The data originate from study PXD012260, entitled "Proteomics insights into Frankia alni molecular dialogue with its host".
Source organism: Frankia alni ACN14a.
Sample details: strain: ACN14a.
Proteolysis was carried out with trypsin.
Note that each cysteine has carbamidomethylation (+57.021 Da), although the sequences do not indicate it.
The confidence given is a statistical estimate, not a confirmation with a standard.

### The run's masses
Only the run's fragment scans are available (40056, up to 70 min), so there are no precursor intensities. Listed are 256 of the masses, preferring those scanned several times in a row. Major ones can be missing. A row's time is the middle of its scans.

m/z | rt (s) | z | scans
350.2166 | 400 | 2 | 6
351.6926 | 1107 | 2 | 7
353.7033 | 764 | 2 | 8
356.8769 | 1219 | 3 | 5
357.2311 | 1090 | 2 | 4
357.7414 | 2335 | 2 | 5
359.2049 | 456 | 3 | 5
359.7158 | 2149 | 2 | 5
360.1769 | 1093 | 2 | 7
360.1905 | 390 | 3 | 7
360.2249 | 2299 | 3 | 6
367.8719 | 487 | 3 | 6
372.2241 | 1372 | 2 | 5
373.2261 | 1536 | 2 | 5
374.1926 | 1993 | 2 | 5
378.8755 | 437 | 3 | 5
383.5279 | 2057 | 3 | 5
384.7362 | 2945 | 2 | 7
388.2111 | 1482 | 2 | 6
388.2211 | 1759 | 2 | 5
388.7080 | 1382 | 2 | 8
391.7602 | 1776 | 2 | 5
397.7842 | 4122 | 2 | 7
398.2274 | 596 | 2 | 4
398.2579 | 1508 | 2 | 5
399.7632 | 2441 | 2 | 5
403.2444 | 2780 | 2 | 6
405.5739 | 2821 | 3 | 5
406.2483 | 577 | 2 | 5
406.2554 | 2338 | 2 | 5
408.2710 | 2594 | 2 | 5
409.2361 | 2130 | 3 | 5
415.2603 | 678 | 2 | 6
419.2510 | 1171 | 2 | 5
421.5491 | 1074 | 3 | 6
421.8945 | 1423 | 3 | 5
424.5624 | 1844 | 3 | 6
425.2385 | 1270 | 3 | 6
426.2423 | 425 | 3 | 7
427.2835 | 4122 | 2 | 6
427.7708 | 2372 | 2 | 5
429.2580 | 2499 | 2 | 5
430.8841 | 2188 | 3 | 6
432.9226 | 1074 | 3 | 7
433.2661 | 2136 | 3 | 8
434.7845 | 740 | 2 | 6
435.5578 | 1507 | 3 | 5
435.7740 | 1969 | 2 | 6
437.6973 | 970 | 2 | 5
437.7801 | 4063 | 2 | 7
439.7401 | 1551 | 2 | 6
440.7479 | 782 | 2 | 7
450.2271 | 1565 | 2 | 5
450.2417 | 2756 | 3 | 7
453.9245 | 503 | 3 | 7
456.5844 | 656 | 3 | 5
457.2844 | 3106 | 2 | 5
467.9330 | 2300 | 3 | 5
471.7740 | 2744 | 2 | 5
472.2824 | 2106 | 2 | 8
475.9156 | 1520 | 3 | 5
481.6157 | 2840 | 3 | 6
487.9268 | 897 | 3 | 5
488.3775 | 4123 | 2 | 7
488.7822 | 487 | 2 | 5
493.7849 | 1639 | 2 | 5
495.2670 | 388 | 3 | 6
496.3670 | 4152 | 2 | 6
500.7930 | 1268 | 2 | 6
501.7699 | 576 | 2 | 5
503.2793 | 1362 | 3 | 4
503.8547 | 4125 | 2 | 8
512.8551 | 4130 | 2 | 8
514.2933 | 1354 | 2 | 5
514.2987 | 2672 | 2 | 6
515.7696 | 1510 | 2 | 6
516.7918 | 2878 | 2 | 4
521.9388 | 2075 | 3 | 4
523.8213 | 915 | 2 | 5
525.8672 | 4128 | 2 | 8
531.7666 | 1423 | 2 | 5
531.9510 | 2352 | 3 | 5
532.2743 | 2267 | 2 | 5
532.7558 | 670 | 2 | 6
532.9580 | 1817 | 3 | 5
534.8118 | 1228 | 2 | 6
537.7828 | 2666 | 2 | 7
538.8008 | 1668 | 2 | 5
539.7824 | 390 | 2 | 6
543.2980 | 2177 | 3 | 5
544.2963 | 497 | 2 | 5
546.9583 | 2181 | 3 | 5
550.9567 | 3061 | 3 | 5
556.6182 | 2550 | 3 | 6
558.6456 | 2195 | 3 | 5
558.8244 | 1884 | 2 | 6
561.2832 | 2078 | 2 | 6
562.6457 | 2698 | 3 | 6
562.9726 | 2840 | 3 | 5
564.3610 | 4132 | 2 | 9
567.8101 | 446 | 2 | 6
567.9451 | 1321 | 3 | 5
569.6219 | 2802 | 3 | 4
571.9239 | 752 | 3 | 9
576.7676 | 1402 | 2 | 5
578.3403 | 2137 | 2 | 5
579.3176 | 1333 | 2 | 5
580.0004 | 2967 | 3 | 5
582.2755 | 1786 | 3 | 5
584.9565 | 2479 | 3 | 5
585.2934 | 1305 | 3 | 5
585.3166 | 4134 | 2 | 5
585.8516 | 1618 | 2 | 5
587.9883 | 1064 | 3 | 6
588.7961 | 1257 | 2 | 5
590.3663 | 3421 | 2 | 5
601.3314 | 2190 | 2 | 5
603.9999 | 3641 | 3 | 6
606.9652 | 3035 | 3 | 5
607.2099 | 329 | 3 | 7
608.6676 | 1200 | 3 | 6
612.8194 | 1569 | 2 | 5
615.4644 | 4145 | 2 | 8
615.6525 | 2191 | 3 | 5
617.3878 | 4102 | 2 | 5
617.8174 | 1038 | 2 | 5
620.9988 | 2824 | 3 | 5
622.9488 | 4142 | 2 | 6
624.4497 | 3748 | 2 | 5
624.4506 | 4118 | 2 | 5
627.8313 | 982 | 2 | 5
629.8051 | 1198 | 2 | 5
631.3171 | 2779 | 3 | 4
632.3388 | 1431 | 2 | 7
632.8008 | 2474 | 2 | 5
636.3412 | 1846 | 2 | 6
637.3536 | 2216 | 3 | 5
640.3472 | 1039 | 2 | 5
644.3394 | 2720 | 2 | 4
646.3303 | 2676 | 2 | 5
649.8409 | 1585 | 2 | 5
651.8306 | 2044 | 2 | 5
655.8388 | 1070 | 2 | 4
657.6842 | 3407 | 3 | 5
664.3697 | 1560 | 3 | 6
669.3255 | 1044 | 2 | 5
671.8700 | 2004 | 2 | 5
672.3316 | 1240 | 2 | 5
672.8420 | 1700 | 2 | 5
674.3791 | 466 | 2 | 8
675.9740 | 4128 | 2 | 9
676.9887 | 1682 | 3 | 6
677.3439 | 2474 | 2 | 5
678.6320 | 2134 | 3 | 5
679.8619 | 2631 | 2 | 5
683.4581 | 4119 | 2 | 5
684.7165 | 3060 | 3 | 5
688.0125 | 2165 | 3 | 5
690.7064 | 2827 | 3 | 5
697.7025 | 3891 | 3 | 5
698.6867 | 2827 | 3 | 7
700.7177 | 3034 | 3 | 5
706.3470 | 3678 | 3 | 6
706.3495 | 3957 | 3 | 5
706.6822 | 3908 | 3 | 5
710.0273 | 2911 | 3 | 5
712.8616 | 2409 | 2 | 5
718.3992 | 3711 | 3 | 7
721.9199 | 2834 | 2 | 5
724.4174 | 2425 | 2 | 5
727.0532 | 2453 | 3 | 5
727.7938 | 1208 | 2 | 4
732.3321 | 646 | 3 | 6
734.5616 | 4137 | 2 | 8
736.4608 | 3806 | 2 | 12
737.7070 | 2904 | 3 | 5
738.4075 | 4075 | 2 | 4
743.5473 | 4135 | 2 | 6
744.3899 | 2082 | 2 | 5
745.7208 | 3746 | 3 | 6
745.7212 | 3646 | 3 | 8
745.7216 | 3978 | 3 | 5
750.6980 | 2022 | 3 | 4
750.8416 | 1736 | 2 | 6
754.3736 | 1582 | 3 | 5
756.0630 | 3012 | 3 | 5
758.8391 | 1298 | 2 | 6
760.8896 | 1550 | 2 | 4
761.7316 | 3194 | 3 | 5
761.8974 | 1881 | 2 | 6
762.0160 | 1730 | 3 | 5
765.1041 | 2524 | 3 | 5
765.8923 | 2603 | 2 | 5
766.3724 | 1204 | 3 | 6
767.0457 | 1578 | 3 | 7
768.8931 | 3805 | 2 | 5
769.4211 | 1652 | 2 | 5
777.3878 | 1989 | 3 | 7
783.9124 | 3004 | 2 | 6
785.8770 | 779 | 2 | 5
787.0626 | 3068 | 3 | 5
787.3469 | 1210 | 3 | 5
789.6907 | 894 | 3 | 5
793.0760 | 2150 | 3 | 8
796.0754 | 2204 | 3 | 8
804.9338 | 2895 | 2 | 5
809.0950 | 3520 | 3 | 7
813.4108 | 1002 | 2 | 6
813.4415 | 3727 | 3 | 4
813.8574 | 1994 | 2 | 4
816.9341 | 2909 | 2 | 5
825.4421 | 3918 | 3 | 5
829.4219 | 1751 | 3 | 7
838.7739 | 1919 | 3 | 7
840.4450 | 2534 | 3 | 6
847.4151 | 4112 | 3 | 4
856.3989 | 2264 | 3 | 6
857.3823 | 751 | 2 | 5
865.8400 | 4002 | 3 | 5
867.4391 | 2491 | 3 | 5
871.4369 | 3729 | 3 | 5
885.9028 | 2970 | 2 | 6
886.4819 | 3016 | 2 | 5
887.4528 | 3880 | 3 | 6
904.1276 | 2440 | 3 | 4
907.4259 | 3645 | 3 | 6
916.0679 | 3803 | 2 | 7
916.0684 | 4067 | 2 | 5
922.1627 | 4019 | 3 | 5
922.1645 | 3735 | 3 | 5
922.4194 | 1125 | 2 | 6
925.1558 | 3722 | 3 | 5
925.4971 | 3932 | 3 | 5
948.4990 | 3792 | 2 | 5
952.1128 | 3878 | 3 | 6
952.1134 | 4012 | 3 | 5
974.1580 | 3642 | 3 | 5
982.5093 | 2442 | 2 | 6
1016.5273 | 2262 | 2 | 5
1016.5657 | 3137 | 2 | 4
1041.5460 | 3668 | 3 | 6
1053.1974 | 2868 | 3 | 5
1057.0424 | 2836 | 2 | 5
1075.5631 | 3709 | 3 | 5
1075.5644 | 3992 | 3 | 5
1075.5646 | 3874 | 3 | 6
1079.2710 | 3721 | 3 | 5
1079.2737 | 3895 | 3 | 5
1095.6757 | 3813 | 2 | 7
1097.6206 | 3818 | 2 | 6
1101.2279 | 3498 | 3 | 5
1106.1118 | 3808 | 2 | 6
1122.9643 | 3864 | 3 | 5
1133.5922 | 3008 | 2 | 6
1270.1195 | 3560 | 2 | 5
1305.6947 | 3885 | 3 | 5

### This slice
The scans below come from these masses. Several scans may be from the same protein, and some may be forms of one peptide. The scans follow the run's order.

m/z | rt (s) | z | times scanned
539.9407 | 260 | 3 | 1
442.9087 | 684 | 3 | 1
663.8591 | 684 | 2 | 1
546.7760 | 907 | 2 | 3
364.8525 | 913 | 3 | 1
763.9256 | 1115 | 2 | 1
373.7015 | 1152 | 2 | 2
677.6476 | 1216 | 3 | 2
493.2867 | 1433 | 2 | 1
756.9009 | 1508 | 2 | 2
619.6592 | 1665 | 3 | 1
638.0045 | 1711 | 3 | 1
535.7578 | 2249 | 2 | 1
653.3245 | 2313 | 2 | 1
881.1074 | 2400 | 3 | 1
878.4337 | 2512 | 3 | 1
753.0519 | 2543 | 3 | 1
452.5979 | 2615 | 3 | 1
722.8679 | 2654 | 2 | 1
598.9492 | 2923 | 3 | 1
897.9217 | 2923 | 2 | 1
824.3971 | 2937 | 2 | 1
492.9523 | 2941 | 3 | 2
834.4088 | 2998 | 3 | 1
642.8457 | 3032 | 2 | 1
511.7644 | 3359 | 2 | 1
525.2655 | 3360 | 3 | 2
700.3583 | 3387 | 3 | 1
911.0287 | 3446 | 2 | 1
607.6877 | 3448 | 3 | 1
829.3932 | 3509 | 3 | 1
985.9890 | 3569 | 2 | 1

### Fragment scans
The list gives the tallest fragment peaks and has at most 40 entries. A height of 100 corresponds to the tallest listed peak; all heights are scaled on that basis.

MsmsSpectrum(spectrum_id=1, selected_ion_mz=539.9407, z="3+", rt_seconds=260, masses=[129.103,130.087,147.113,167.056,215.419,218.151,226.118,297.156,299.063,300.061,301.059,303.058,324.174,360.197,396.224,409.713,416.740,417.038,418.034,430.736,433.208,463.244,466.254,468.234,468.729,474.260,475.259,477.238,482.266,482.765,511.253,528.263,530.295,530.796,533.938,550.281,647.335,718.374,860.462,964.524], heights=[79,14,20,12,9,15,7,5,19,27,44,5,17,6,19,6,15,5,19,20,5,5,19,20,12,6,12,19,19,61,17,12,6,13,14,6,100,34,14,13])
Annotation:
647.335 y6
129.103 y1-H2O
718.374 y7
147.113 y1
396.224 b4-H2O
477.238 b9-H2O²⁺
511.253 b5-H2O
324.174 y6²⁺
533.938 prec-H2O³⁺
130.087 y1-NH3
550.281 y5
297.156 b3-H2O
Possible sequences:
* EGKVDENKAPNSTTK: 0.90

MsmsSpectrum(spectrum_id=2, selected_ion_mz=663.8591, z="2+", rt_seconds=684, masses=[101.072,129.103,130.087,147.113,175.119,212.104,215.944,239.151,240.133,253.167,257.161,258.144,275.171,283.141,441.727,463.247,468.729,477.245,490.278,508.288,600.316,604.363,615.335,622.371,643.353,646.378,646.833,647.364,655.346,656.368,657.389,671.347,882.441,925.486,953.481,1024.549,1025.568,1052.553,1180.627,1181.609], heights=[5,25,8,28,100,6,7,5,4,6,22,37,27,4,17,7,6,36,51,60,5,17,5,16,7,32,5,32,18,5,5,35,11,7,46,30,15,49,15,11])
Annotation:
1052.553 b10
953.481 b9
258.144 y2-NH3
477.245 b9²⁺
671.347 b6
1024.549 a10
147.113 y1
275.171 y2
129.103 y1-H2O
257.161 y2-H2O
655.346 prec-NH3²⁺
441.727 b8²⁺
1180.627 b11
882.441 b8
130.087 y1-NH3
925.486 a9
643.353 a6
212.104 PN internal
253.167 b2-NH3
468.729 b9-NH3²⁺
656.368 y6
101.072 Q immonium
600.316 b5
283.141 NAP internal
Possible sequences:
* LRESNAPNAVQK: 0.99

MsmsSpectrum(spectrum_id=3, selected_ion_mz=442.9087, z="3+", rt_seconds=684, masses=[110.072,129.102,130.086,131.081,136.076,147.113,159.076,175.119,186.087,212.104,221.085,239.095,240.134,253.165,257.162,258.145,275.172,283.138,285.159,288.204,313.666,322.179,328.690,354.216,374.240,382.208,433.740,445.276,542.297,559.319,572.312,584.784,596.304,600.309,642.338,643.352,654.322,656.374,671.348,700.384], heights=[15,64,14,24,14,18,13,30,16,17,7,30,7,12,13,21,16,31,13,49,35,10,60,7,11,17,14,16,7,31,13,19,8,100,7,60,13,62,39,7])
The same neutral mass as scan 2, at another charge and at about the same time. The peaks in common include scan 2's b5, b6, y1, y2 and y6.
Annotation:
600.309 b5
129.102 y1-H2O
656.374 y6
328.690 y6²⁺
643.352 a6
671.348 b6
283.138 NAP internal
559.319 y5
258.145 y2-NH3
147.113 y1
382.208 b3-NH3
212.104 PN internal
445.276 y4
275.172 y2
186.087 NA internal
130.086 y1-NH3
654.322 b6-NH3
257.162 y2-H2O
572.312 a5
253.165 b2-NH3
374.240 y3
542.297 y5-NH3
Possible sequences:
* LRESNAPNAVQK: 0.99

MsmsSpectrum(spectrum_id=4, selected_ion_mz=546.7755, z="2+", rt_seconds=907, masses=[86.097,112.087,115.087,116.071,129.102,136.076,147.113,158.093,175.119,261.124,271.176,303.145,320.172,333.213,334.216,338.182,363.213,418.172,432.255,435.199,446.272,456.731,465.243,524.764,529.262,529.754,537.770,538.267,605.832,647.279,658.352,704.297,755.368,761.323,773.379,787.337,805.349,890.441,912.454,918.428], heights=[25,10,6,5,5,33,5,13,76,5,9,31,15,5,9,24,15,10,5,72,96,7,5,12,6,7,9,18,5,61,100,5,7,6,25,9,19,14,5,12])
Annotation:
658.352 y6
446.272 y4
175.119 y1
435.199 b3
647.279 b5
136.076 Y immonium
303.145 b2-NH3
86.097 L/I immonium
773.379 y7
805.349 b7
538.267 prec-NH3²⁺
320.172 b2
890.441 a8
158.093 y1-NH3
918.428 b8
418.172 b3-NH3
112.087 R-NH3 immonium
537.770 prec-H2O²⁺
787.337 b7-H2O
271.176 y2-NH3
755.368 y7-H2O
456.731 y8-NH3²⁺
704.297 b6
912.454 y8-NH3
465.243 y8²⁺
Possible sequences:
* YRDPDGTIR: 0.99

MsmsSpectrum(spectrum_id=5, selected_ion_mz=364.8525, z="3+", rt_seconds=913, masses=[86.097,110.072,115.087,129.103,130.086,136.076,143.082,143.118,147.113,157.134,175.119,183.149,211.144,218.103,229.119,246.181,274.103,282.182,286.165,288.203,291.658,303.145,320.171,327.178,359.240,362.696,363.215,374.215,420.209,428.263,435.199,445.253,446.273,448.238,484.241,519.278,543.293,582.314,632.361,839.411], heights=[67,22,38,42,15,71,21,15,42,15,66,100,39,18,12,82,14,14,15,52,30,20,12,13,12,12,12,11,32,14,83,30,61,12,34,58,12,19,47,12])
The same neutral mass as scan 4, at another charge and at about the same time. Shared peaks include that scan's b2, b3, y1 and y4.
Annotation:
435.199 b3
136.076 Y immonium
86.097 L/I immonium
175.119 y1
446.273 y4
288.203 y2
303.145 b2-NH3
218.103 b3²⁺
428.263 y4-H2O
274.103 DGT internal
320.171 b2
543.293 y5-H2O
Possible sequences:
* YRDPDGTIR: 0.99
Likely co-fragmented peptide: PLASDVK [z=2] - y1 147.113, b2 211.144, y2 246.181, b3 282.182, y4 448.238, b5 484.241, y5 519.278, y6 632.361

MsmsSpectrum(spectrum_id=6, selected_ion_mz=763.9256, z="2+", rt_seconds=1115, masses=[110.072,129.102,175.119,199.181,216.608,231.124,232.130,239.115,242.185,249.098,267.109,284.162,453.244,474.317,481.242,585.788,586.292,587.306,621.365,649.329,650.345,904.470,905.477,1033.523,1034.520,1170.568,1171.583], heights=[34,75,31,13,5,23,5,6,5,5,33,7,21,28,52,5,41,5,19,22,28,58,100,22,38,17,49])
Annotation: none made
Possible sequences: unassigned

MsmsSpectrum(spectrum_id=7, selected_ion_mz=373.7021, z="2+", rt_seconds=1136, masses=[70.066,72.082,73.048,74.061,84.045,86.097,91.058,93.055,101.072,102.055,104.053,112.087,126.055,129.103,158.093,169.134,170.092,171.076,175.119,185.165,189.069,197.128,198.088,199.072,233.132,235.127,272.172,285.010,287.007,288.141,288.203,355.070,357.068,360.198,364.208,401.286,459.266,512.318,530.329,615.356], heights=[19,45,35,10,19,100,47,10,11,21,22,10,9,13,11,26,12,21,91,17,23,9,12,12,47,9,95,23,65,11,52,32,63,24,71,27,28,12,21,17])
Annotation:
175.119 y1
72.082 V immonium
459.266 y5
360.198 y4
189.069 b2
104.053 M immonium
615.356 y7
158.093 y1-NH3
288.141 b3
112.087 R-NH3 immonium
Possible sequences:
* MGVVGAGR: 0.99

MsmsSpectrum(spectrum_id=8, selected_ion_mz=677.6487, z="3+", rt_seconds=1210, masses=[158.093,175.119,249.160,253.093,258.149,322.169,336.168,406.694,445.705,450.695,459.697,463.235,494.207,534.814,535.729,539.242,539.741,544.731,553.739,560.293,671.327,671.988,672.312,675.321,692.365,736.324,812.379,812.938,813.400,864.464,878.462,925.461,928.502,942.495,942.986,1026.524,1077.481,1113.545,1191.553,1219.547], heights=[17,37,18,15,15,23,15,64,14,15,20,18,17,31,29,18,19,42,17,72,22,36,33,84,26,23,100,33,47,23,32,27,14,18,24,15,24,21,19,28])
Annotation:
812.379 y6
675.321 y5
560.293 y4
406.694 y6²⁺
544.731 b9-H2O²⁺
175.119 y1
1219.547 b10
925.461 y7
736.324 b12²⁺
671.327 b5
1113.545 y9
459.697 b7²⁺
1191.553 a10
463.235 y7²⁺
158.093 y1-NH3
494.207 b8-H2O²⁺
553.739 b9²⁺
336.168 b5²⁺
450.695 b7-H2O²⁺
253.093 HD internal
Possible sequences:
* FRETHSCSTLHDWQAR: 0.99

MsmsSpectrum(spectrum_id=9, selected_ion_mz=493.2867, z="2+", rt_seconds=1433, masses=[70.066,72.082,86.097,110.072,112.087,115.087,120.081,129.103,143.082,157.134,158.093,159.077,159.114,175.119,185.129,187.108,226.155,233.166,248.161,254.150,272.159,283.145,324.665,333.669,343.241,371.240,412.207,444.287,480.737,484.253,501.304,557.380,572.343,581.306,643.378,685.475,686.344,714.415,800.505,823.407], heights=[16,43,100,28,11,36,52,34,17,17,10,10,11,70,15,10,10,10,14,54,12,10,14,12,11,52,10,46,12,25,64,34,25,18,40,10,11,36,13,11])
Annotation:
86.097 L/I immonium
501.304 y5
254.150 b3-H2O
72.082 V immonium
643.378 y7
714.415 y8
129.103 y1-H2O
572.343 y6
70.066 P immonium
248.161 y2
272.159 b3
159.077 b2
Possible sequences:
* GTLAAAPGVTK: 0.99

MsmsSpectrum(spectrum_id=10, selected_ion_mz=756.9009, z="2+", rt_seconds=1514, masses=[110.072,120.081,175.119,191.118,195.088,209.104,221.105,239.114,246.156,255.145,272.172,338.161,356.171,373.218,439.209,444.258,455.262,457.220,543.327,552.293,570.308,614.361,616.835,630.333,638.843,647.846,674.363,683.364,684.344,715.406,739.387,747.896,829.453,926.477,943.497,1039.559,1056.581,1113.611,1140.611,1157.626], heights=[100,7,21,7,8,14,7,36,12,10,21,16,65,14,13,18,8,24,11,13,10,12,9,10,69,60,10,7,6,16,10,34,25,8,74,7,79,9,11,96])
Annotation:
110.072 H immonium
1157.626 y11
1056.581 y10
943.497 y9
638.843 y12-H2O²⁺
356.171 b3
647.846 y12²⁺
239.114 HT internal
747.896 prec-H2O²⁺
829.453 y8
457.220 b4
272.172 y2
175.119 y1
444.258 y4
338.161 b3-H2O
715.406 y7
209.104 AH internal
373.218 y3
439.209 b4-H2O
552.293 b5-H2O
614.361 y6
543.327 y5
1140.611 y11-NH3
255.145 y2-NH3
570.308 b5
674.363 y13-H2O²⁺
926.477 y9-NH3
221.105 HT-H2O internal
120.081 F immonium
191.118 a2
1039.559 y10-NH3
683.364 y13²⁺
684.344 b6
Possible sequences:
* FAHTLNNTAVATPR: 0.99

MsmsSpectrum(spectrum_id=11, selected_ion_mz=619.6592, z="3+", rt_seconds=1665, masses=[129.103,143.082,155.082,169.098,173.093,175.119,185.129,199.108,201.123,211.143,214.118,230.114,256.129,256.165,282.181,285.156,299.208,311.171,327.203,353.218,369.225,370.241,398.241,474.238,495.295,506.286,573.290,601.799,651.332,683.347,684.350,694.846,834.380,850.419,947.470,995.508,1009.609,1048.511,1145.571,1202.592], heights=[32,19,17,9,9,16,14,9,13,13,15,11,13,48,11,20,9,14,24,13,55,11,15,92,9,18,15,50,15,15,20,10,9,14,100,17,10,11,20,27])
Annotation:
947.470 y9
474.238 y9²⁺
369.225 y3
601.799 y12²⁺
256.165 b3
1202.592 y12
327.203 b4
1145.571 y11
143.082 b2
506.286 y4
155.082 GP internal
175.119 y1
573.290 y11²⁺
651.332 y13²⁺
398.241 b5
214.118 AAA internal
850.419 y8
185.129 AL internal
256.129 GPT internal
1048.511 y10
230.114 AAS internal
694.846 y14²⁺
299.208 a4
199.108 PT internal
Possible sequences:
* AALAAASVGPTPGSAEHPPR: 0.99

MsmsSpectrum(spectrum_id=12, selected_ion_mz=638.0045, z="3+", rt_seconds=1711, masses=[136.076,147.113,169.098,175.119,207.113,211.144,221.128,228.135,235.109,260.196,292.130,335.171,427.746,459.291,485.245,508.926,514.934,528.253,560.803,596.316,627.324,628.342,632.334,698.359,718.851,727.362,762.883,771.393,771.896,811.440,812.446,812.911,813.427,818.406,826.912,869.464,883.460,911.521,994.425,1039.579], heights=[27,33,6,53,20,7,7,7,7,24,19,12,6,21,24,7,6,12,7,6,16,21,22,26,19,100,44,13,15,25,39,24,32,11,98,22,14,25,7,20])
Annotation:
727.362 b12²⁺
826.912 b14²⁺
762.883 b13²⁺
147.113 y1
260.196 y2
632.334 prec-NH3³⁺
459.291 y4
718.851 b12-NH3²⁺
883.460 b15²⁺
818.406 b14-NH3²⁺
560.803 b9²⁺
596.316 b10²⁺
427.746 b7²⁺
Possible sequences:
* RAELRVEHEAFDAQLK: 0.90

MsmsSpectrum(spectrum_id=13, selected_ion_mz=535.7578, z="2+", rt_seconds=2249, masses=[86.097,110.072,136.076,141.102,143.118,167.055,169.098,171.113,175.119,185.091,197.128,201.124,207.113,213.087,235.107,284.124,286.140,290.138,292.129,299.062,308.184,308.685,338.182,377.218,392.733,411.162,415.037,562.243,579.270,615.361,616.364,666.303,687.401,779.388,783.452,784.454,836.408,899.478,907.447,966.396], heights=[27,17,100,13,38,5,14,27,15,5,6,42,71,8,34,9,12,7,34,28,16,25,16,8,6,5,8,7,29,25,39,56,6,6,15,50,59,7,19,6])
Annotation:
136.076 Y immonium
207.113 a2
836.408 y7
666.303 y5
201.124 IS internal
143.118 GI-CO internal
292.129 b3
235.107 b2
579.270 y4
86.097 L/I immonium
171.113 GI internal
907.447 y8
175.119 y1
290.138 y4²⁺
562.243 y4-NH3
779.388 y6
185.091 SP internal
Possible sequences:
* YAGISPCFR: 0.99

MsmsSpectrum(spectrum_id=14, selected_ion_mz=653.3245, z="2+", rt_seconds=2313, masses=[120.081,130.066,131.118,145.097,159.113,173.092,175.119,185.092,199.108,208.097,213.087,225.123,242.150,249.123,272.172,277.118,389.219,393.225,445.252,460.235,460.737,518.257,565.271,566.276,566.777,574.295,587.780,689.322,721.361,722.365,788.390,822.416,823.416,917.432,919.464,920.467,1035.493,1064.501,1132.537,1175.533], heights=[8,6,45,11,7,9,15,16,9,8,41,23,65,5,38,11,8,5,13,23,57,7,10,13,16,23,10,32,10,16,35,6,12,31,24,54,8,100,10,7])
Annotation:
1064.501 y9
242.150 b2
788.390 y7
689.322 y6
917.432 y8
225.123 b2-NH3
574.295 y5
175.119 y1
445.252 y4
277.118 FE internal
587.780 y10-H2O²⁺
120.081 F immonium
389.219 b3
1175.533 y10-NH3
518.257 b4
249.123 FE-CO internal
Possible sequences:
* LQFEVDEAQAR: 0.99
Likely co-fragmented peptide: ATPDPTGVGDAFR [z=2] - b2 173.092, y3 393.225, y5 565.271, y7 721.361, y8 822.416, y9 919.464

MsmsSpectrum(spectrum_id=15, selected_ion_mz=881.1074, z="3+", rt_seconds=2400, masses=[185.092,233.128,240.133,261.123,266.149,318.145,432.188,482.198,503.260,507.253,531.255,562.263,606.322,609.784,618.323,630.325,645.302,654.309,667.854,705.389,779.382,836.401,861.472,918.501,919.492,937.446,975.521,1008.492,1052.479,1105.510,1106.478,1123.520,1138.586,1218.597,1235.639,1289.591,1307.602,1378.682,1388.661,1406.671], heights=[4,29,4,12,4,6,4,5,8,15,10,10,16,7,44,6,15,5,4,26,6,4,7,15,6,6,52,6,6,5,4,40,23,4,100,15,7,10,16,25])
Annotation:
1235.639 y13
975.521 y11
618.323 y13²⁺
1123.520 b12
233.128 PY-CO internal
705.389 y7
1406.671 b15
1138.586 y12
1388.661 b15-H2O
606.322 y6
1289.591 b14-H2O
645.302 b14-H2O²⁺
918.501 y10
507.253 y5
261.123 PY internal
531.255 PYGGGV internal
1378.682 a15
562.263 b12²⁺
1307.602 b14
861.472 y9
1008.492 b11
318.145 PYG internal
779.382 b8
937.446 b10
654.309 b14²⁺
1105.510 b12-H2O
432.188 PYGGG internal
667.854 y14²⁺
185.092 PS internal
1218.597 y13-NH3
240.133 b3
836.401 b9
Possible sequences:
* APATMAVHGTADPSVPYGGGVVVGSSTR: 0.99

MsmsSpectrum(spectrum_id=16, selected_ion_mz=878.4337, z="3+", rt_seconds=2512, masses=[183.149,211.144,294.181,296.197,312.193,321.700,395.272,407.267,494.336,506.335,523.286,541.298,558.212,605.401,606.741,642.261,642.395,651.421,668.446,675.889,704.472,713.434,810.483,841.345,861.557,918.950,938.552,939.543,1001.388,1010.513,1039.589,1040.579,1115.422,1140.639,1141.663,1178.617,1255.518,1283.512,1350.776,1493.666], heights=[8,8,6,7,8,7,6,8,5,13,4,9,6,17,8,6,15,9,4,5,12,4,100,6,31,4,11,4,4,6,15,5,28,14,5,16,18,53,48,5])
Annotation:
810.483 y8
1283.512 b11
1350.776 y13
1115.422 b9
1255.518 a11
642.395 y6
1039.589 y10
1140.639 y11
938.552 y9
541.298 PLTTQ internal
312.193 PLT internal
211.144 PL internal
183.149 PL-CO internal
606.741 b10²⁺
321.700 y6²⁺
558.212 b9²⁺
642.261 b11²⁺
294.181 PLT-H2O internal
841.345 b7
675.889 y13²⁺
1001.388 b8
713.434 y7
Possible sequences:
* GYADRYDCNPAPLTTQPAPGIVTR: 0.90

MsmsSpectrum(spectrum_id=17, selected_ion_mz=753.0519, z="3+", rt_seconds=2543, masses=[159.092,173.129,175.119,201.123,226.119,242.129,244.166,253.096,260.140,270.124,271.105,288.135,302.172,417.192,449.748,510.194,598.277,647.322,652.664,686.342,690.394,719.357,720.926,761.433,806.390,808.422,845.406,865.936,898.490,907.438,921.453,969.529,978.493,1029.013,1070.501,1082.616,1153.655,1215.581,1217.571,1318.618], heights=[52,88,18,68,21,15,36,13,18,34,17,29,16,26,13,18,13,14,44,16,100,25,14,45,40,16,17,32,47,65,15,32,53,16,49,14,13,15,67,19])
Annotation:
690.394 y6
173.129 a2
201.123 b2
978.493 y18²⁺
898.490 y8
761.433 y7
652.664 y18³⁺
969.529 y9
865.936 y16²⁺
226.119 PQ internal
175.119 y1
808.422 y15²⁺
302.172 b3
686.342 y19³⁺
1029.013 y19²⁺
921.453 y17-NH3²⁺
1082.616 y10
1153.655 y11
449.748 y8²⁺
Possible sequences:
* TVTPQDNGYQALAHAPVVYGR: 0.99

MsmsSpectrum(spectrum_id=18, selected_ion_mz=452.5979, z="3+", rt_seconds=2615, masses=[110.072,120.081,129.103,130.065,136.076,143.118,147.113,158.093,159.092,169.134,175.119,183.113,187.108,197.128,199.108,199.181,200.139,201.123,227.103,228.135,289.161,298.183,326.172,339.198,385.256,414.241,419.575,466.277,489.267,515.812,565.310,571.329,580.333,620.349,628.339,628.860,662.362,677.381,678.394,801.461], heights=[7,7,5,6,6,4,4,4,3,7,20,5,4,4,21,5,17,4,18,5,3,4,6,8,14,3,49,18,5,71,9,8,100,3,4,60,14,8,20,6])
Annotation:
580.333 y10²⁺
515.812 y9²⁺
628.860 y11²⁺
419.575 y11³⁺
199.108 PE-CO internal
678.394 prec²⁺
175.119 y1
227.103 PE internal
466.277 y8²⁺
662.362 y6
565.310 y5
571.329 y10-H2O²⁺
169.134 a2
136.076 Y immonium
326.172 b3
228.135 LGG internal
197.128 b2
158.093 y1-NH3
289.161 y3
620.349 y11-NH3²⁺
Possible sequences:
* VPEVLRPYLGGR: 0.99

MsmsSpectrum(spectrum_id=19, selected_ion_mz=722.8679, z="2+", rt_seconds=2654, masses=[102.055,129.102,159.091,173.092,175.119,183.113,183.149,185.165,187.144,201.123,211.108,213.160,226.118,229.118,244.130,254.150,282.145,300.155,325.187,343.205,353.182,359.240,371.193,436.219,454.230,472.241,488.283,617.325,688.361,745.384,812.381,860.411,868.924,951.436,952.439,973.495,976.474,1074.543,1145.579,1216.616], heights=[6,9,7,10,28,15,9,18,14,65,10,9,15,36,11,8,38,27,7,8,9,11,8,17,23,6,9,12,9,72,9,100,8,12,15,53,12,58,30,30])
Annotation:
860.411 y8
745.384 y7
201.123 a2
1074.543 y10
973.495 y9
282.145 b3-H2O
229.118 b2
1145.579 y11
1216.616 y12
175.119 y1
300.155 b3
454.230 b5-H2O
226.118 AAT-H2O internal
617.325 y5
244.130 AAT internal
359.240 y3
211.108 b2-H2O
173.092 AT internal
353.182 b4-H2O
488.283 y4
688.361 y6
371.193 b4
102.055 a1
472.241 b5
Possible sequences:
* EVAATIDGAEEALR: 0.99

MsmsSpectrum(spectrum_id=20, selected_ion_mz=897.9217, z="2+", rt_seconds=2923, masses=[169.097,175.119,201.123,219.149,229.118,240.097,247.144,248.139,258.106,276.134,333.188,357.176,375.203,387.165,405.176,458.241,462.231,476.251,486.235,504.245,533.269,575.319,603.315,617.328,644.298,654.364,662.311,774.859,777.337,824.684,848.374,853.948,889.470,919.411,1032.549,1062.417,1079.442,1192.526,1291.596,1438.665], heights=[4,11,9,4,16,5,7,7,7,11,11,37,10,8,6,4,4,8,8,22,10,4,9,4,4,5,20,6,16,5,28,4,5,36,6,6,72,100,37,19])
Annotation:
1192.526 y11
1079.442 y10
357.176 b3
1291.596 y12
919.411 y9
848.374 y8
504.245 b4
662.311 y6
1438.665 y13
229.118 b2
777.337 y7
333.188 y3
276.134 QF internal
175.119 y1
533.269 y5
375.203 QFV internal
201.123 a2
603.315 b5
476.251 a4
387.165 EQF-H2O internal
486.235 b4-H2O
247.144 FV internal
248.139 QF-CO internal
258.106 EQ internal
405.176 EQF internal
774.859 y14-H2O²⁺
1062.417 y10-NH3
240.097 EQ-H2O internal
462.231 y4
575.319 a5
219.149 FV-CO internal
644.298 y6-H2O
Possible sequences:
* VEQFVLCAADEAESAR: 0.99

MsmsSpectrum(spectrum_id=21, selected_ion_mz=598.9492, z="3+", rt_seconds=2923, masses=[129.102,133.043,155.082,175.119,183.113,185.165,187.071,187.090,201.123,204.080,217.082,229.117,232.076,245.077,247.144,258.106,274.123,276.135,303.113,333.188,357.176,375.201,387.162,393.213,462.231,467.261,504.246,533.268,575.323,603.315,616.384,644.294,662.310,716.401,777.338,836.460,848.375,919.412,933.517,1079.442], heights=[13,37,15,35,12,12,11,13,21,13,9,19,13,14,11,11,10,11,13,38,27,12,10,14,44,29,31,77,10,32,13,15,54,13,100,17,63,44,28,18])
Same neutral mass as scan 20, in a different charge state and at about the same time. Shared peaks include scan 20's y3, y4, y5, y6, y7, y8, y9 and y10.
Annotation:
777.338 y7
533.268 y5
848.375 y8
662.310 y6
919.412 y9
462.231 y4
333.188 y3
133.043 C(cam) immonium
175.119 y1
603.315 b5
504.246 b4
357.176 b3
201.123 a2
229.117 b2
1079.442 y10
644.294 y6-H2O
245.077 DE internal
204.080 CA-CO internal
303.113 CAA internal
716.401 b6
232.076 CA internal
375.201 QFV internal
258.106 EQ internal
247.144 FV internal
187.071 AD internal
276.135 QF internal
274.123 LC internal
575.323 a5
217.082 ES internal
Possible sequences:
* VEQFVLCAADEAESAR: 0.99

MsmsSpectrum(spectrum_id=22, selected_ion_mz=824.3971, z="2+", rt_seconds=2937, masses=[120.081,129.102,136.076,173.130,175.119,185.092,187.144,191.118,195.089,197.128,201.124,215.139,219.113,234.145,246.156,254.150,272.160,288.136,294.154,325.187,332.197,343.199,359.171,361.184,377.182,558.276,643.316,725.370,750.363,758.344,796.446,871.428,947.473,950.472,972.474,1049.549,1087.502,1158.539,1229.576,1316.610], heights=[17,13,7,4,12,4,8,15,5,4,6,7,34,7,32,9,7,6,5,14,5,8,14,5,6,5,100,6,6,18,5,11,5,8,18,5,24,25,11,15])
Annotation:
643.316 y6
219.113 b2
246.156 y2
1158.539 y11
1087.502 y10
758.344 y7
972.474 y9
120.081 F immonium
1316.610 y13
191.118 a2
175.119 y1
1229.576 y12
871.428 y8
254.150 ALS-H2O internal
343.199 ALSA internal
187.144 TL-CO internal
272.160 ALS internal
215.139 TL internal
201.124 LS internal
332.197 b3
361.184 y3
173.130 LS-CO internal
197.128 TL-H2O internal
Possible sequences:
* FALSAADTLDPNADAR: 0.90

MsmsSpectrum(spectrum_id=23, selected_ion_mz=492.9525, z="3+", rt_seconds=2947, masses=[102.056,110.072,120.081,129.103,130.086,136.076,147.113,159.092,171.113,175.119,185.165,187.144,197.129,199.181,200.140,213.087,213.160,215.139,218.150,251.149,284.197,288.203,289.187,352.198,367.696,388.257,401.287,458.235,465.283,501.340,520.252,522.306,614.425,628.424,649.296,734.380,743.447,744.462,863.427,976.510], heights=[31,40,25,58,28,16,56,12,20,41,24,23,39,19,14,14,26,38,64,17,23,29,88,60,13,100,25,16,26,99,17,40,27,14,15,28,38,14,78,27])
Annotation:
388.257 y4
501.340 y5
289.187 y3
863.427 b8
218.150 y2
352.198 b3
129.103 y1-H2O
147.113 y1
522.306 b5
110.072 H immonium
197.129 b2-H2O
215.139 b2
102.056 E immonium
130.086 y1-NH3
734.380 b7
976.510 b9
614.425 y6
465.283 b4
213.160 LV internal
185.165 LV-CO internal
187.144 a2
284.197 LVA internal
171.113 LG internal
251.149 LH internal
200.140 y2-H2O
213.087 PD internal
367.696 b7²⁺
Possible sequences:
* TLHLGPDELLVAAK: 0.99

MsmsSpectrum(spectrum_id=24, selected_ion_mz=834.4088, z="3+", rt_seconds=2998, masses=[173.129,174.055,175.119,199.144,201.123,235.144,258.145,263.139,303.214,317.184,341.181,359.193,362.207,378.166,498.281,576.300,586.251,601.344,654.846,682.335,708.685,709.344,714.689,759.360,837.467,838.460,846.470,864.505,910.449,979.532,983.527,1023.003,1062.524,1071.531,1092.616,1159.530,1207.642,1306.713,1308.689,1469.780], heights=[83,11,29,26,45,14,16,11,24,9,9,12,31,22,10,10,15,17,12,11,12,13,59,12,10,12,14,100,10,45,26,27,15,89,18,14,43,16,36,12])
Annotation:
1071.531 y18²⁺
173.129 a2
201.123 b2
1308.689 y11
175.119 y1
1023.003 y17²⁺
983.527 y8
303.214 y2
258.145 b3
586.251 PPEFD internal
1062.524 y18-H2O²⁺
846.470 y7
654.846 y11²⁺
359.193 b4
682.335 b7
341.181 b4-H2O
Possible sequences:
* TVGTPPEFDFTPLDHTELAEKR selected as M+1: 0.90

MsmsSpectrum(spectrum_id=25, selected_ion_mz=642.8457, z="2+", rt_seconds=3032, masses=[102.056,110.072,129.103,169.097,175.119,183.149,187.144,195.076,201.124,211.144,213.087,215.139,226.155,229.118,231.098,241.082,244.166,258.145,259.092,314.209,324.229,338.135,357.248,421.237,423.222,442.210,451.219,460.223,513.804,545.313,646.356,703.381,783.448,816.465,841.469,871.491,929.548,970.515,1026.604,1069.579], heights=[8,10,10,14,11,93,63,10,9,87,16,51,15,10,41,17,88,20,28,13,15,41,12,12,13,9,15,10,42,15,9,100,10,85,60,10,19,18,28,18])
Annotation:
703.381 y7
183.149 PL-CO internal
244.166 y2
211.144 PL internal
816.465 y8
513.804 y10²⁺
231.098 a2
338.135 b3-H2O
259.092 b2
1026.604 y10
929.548 y9
241.082 b2-H2O
226.155 y2-H2O
324.229 PLI internal
451.219 b4-H2O
545.313 y5
357.248 y3
129.103 y1-H2O
646.356 y6
102.056 a1
Possible sequences:
* EEPLIGTGMLPK: 0.99

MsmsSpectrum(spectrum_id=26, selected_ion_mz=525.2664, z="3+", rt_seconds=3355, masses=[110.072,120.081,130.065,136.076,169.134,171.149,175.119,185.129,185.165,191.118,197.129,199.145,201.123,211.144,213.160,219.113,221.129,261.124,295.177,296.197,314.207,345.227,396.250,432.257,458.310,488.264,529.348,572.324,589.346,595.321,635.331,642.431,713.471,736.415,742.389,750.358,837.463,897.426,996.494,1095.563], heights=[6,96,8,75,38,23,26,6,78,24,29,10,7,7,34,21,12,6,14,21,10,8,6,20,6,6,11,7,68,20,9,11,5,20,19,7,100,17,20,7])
Annotation:
120.081 F immonium
136.076 Y immonium
191.118 a2
219.113 b2
296.197 PVV internal
996.494 y8
897.426 y7
635.331 y5
1095.563 y9
750.358 y6
110.072 H immonium
488.264 y4
Possible sequences:
* FAYPVVFDFHGFK: 0.99
Likely co-fragmented peptide: VITFPGFLR [z=2] - y1 175.119, b2 213.160, b3 314.207, y5 589.346, y6 736.415, y7 837.463

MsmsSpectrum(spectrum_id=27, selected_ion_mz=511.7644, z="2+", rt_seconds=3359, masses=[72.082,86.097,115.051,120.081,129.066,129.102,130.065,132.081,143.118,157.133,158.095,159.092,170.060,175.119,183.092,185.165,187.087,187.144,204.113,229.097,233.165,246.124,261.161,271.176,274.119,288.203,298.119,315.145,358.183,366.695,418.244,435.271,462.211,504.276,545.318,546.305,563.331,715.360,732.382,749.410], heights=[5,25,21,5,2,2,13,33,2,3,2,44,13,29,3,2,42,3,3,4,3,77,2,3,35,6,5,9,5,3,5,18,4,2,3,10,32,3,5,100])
Annotation:
749.410 y5
246.124 a2
159.092 W immonium
274.119 b2
563.331 y4
175.119 y1
86.097 L/I immonium
435.271 y3
546.305 y4-NH3
315.145 WQ internal
288.203 y2
732.382 y5-NH3
418.244 y3-NH3
120.081 F immonium
462.211 WQF internal
271.176 y2-NH3
545.318 y4-H2O
366.695 y5-NH3²⁺
233.165 FI-CO internal
158.095 y1-NH3
261.161 FI internal
Possible sequences:
* SWWQFIR: 0.99

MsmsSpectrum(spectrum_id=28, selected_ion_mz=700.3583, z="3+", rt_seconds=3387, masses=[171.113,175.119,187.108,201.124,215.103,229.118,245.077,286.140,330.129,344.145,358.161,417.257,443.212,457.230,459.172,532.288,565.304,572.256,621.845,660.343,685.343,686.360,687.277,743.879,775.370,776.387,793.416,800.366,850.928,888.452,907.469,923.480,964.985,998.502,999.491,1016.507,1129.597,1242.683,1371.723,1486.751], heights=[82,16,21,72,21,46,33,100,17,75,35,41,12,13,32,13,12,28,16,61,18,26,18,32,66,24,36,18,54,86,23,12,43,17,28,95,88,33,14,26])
Annotation:
286.140 b3
1016.507 y8
1129.597 y9
888.452 y7
171.113 b2
344.145 DLD internal
201.124 ID-CO internal
775.370 y6
660.343 y5
850.928 y14²⁺
229.118 ID internal
964.985 y16²⁺
417.257 y3
793.416 y13²⁺
358.161 DEL internal
245.077 DE internal
1242.683 y10
743.879 y12²⁺
459.172 DVDE internal
999.491 y8-NH3
1486.751 y12
686.360 y11²⁺
907.469 y15²⁺
187.108 DV-CO internal
215.103 DV internal
330.129 DVD internal
998.502 y8-H2O
621.845 y10²⁺
1371.723 y11
457.230 IDLD internal
532.288 y4
443.212 DLDV internal
565.304 y9²⁺
Possible sequences:
* GIDLDVDELLQLDQDNRK: 0.99

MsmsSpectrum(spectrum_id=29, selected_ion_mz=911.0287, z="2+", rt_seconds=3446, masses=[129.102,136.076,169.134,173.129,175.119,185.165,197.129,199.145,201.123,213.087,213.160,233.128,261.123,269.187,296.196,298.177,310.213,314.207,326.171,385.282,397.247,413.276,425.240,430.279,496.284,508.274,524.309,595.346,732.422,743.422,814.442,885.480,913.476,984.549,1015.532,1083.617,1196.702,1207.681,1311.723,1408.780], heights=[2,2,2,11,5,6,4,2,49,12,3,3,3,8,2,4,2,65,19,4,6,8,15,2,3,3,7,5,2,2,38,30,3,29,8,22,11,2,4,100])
Annotation:
1408.780 y14
314.207 b3
201.123 b2
814.442 y8
885.480 y9
984.549 y10
1083.617 y11
326.171 PDI internal
425.240 LVPD internal
213.087 PD internal
1196.702 y12
173.129 a2
413.276 b4
524.309 PDIVV internal
185.165 LV-CO internal
595.346 PDIVVA internal
175.119 y1
1311.723 y13
385.282 a4
197.129 VP internal
213.160 LV internal
169.134 VP-CO internal
430.279 y4
199.145 VV internal
296.196 b3-H2O
310.213 LVP internal
Possible sequences:
* SLLVPDIVVAPSAEVVGR: 0.99

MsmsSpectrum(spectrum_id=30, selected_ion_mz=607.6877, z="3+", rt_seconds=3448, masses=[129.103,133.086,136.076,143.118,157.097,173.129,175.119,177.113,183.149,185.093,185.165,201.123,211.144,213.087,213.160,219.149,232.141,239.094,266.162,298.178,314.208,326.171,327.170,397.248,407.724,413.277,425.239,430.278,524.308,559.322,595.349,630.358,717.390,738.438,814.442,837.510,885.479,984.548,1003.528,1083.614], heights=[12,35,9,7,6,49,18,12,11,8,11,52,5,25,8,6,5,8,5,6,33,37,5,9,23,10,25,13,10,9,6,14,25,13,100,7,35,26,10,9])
Same neutral mass as scan 29, at another charge and at about the same time. Recurring here: scan 29's b3, b4, y1, y4, y8, y9, y10 and y11.
Annotation:
814.442 y8
201.123 b2
173.129 a2
326.171 PDI internal
885.479 y9
314.208 b3
984.548 y10
425.239 LVPD internal
717.390 y7
213.087 PD internal
407.724 y8²⁺
175.119 y1
630.358 y6
738.438 b7
430.278 y4
129.103 VG-CO internal
185.165 LV-CO internal
524.308 PDIVV internal
413.277 b4
1083.614 y11
559.322 y5
213.160 LV internal
185.093 PS internal
837.510 b8
595.349 PDIVVA internal
157.097 VG internal
232.141 y2
Possible sequences:
* SLLVPDIVVAPSAEVVGR: 0.99

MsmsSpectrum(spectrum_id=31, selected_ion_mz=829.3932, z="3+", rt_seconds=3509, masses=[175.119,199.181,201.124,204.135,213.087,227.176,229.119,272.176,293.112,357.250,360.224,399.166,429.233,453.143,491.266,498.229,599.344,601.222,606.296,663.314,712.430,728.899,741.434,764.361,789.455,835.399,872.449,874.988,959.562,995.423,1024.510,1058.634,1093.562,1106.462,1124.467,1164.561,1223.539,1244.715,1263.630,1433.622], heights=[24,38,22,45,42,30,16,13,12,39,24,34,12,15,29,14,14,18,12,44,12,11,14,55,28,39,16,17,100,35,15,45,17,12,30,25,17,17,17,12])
Annotation:
764.361 y8
204.135 y2
663.314 y7
835.399 y9
199.181 a2
995.423 y10
227.176 b2
1124.467 y11
491.266 y5
1164.561 b10
360.224 y4
201.124 LS internal
1263.630 b11
1223.539 y12
872.449 b8
229.119 DL internal
453.143 CYE internal
599.344 b6
1106.462 y11-H2O
429.233 b4
293.112 YE internal
712.430 b7
606.296 y6
Possible sequences:
* ILSDLGLCYEVVECATGDMGVGK: 0.99
Likely co-fragmented peptide: SDPDWVGLSLTMPLK [z=2] - y3 357.250, b5 601.222, y7 789.455, y9 959.562, y10 1058.634, y11 1244.715

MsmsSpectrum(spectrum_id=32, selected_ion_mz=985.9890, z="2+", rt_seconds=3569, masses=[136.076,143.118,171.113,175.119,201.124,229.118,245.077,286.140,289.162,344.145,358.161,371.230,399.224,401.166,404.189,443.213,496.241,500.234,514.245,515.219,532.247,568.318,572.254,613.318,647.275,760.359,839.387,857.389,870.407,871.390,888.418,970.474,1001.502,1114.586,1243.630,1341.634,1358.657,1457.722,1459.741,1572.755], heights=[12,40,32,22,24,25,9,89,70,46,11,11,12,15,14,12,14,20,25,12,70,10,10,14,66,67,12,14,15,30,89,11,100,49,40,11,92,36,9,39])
Against scan 28, this peptide measures about 128.09 Da lighter. Shared peaks include scan 28's b2 and b3. Moved by the same mass: scan 28's y3 to 289.162 (y2 here), y4 to 404.189 (y3 here), y5 to 532.247 (y4 here), y6 to 647.275 (y5 here), y7 to 760.359 (y6 here).
Annotation:
1001.502 y8
1358.657 y11
286.140 b3
888.418 y7
289.162 y2
532.247 y4
760.359 y6
647.275 y5
1114.586 y9
344.145 DLD internal
143.118 a2
1243.630 y10
1572.755 y13
1457.722 y12
171.113 b2
871.390 y7-NH3
229.118 ID internal
201.124 ID-CO internal
175.119 y1
870.407 y7-H2O
857.389 b8
404.189 y3
496.241 b5-H2O
613.318 b6
399.224 b4
443.213 DLDV internal
515.219 y4-NH3
371.230 a4
970.474 b9
358.161 DEL internal
1341.634 y11-NH3
245.077 DE internal
Possible sequences:
* GIDLDVDELLQLDQDNR: 0.99

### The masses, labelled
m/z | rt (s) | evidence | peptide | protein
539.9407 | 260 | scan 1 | EGKVDENKAPNSTTK | Lipoprotein (Q0RCK6)
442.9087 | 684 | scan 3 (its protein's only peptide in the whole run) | LRESNAPNAVQK | DUF4245 domain-containing protein (Q0RCQ5) (rests on one peptide)
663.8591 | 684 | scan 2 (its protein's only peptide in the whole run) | LRESNAPNAVQK | DUF4245 domain-containing protein (Q0RCQ5) (rests on one peptide)
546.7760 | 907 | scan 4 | YRDPDGTIR | serS
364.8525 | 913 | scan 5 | YRDPDGTIR | serS
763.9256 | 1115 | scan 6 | unlabelled | -
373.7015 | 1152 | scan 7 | MGVVGAGR | Esterase/lipase/thioesterase (Q0RPC1)
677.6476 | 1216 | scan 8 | FRETHSCSTLHDWQAR | serS
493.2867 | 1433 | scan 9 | GTLAAAPGVTK | Integral membrane transport protein cation efflux family (Q0RH48)
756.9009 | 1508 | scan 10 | FAHTLNNTAVATPR | serS
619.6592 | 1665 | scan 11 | AALAAASVGPTPGSAEHPPR | LUD domain-containing protein (Q0RKG7)
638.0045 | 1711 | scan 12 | RAELRVEHEAFDAQLK | serS
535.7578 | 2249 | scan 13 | YAGISPCFR | serS
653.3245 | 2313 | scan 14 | LQFEVDEAQAR | serS
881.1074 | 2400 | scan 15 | APATMAVHGTADPSVPYGGGVVVGSSTR | Esterase/lipase/thioesterase (Q0RPC1)
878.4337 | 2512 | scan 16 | GYADRYDCNPAPLTTQPAPGIVTR | Esterase/lipase/thioesterase (Q0RPC1)
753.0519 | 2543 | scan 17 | TVTPQDNGYQALAHAPVVYGR | Lipoprotein (Q0RCK6)
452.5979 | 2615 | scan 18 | VPEVLRPYLGGR | serS
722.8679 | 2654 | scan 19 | EVAATIDGAEEALR | Integral membrane transport protein cation efflux family (Q0RH48)
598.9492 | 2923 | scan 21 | VEQFVLCAADEAESAR | serS
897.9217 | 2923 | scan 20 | VEQFVLCAADEAESAR | serS
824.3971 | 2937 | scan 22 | FALSAADTLDPNADAR | Lipoprotein (Q0RCK6)
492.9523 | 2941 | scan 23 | TLHLGPDELLVAAK | Integral membrane transport protein cation efflux family (Q0RH48)
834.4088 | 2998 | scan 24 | TVGTPPEFDFTPLDHTELAEKR selected as M+1 | serS
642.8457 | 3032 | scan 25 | EEPLIGTGMLPK | serS
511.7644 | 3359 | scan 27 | SWWQFIR | Integral membrane transport protein cation efflux family (Q0RH48)
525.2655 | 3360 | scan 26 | FAYPVVFDFHGFK | Esterase/lipase/thioesterase (Q0RPC1)
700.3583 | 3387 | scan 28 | GIDLDVDELLQLDQDNRK | serS
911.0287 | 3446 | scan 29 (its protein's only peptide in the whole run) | SLLVPDIVVAPSAEVVGR | Putative restriction endonuclease domain-containing protein (Q0RB63) (rests on one peptide)
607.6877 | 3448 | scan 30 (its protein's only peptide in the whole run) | SLLVPDIVVAPSAEVVGR | Putative restriction endonuclease domain-containing protein (Q0RB63) (rests on one peptide)
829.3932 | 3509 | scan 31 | ILSDLGLCYEVVECATGDMGVGK | serS
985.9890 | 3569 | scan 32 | GIDLDVDELLQLDQDNR | serS

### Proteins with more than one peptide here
- Scans 1, 17 and 22: 3 peptides of Lipoprotein (FRAAL6195, Q0RCK6). These scans cover residues 142-162, 306-321 and 342-356 of its 496 residues.
- Scans 4, 5, 8, 10, 12, 13, 14, 18, 20, 21, 24, 25, 28, 31 and 32: 13 peptides of Serine--tRNA ligase (serS, Q0RNT4). These scans cover residues 34-62, 78-93, 135-156, 210-221, 262-270, 292-307, 319-341, 357-372, 378-400 and 418-429 of its 432 residues.
- Scans 7, 15, 16 and 26: 4 peptides of Esterase/lipase/thioesterase (FRAAL1962, Q0RPC1). These scans cover residues 81-93, 105-112, 202-229 and 239-262 of its 323 residues.
- Scans 9, 19, 23 and 27: 4 peptides of Integral membrane transport protein cation efflux family (FRAAL4543, Q0RH48). These scans cover residues 145-151, 232-242, 248-261 and 272-285 of its 320 residues.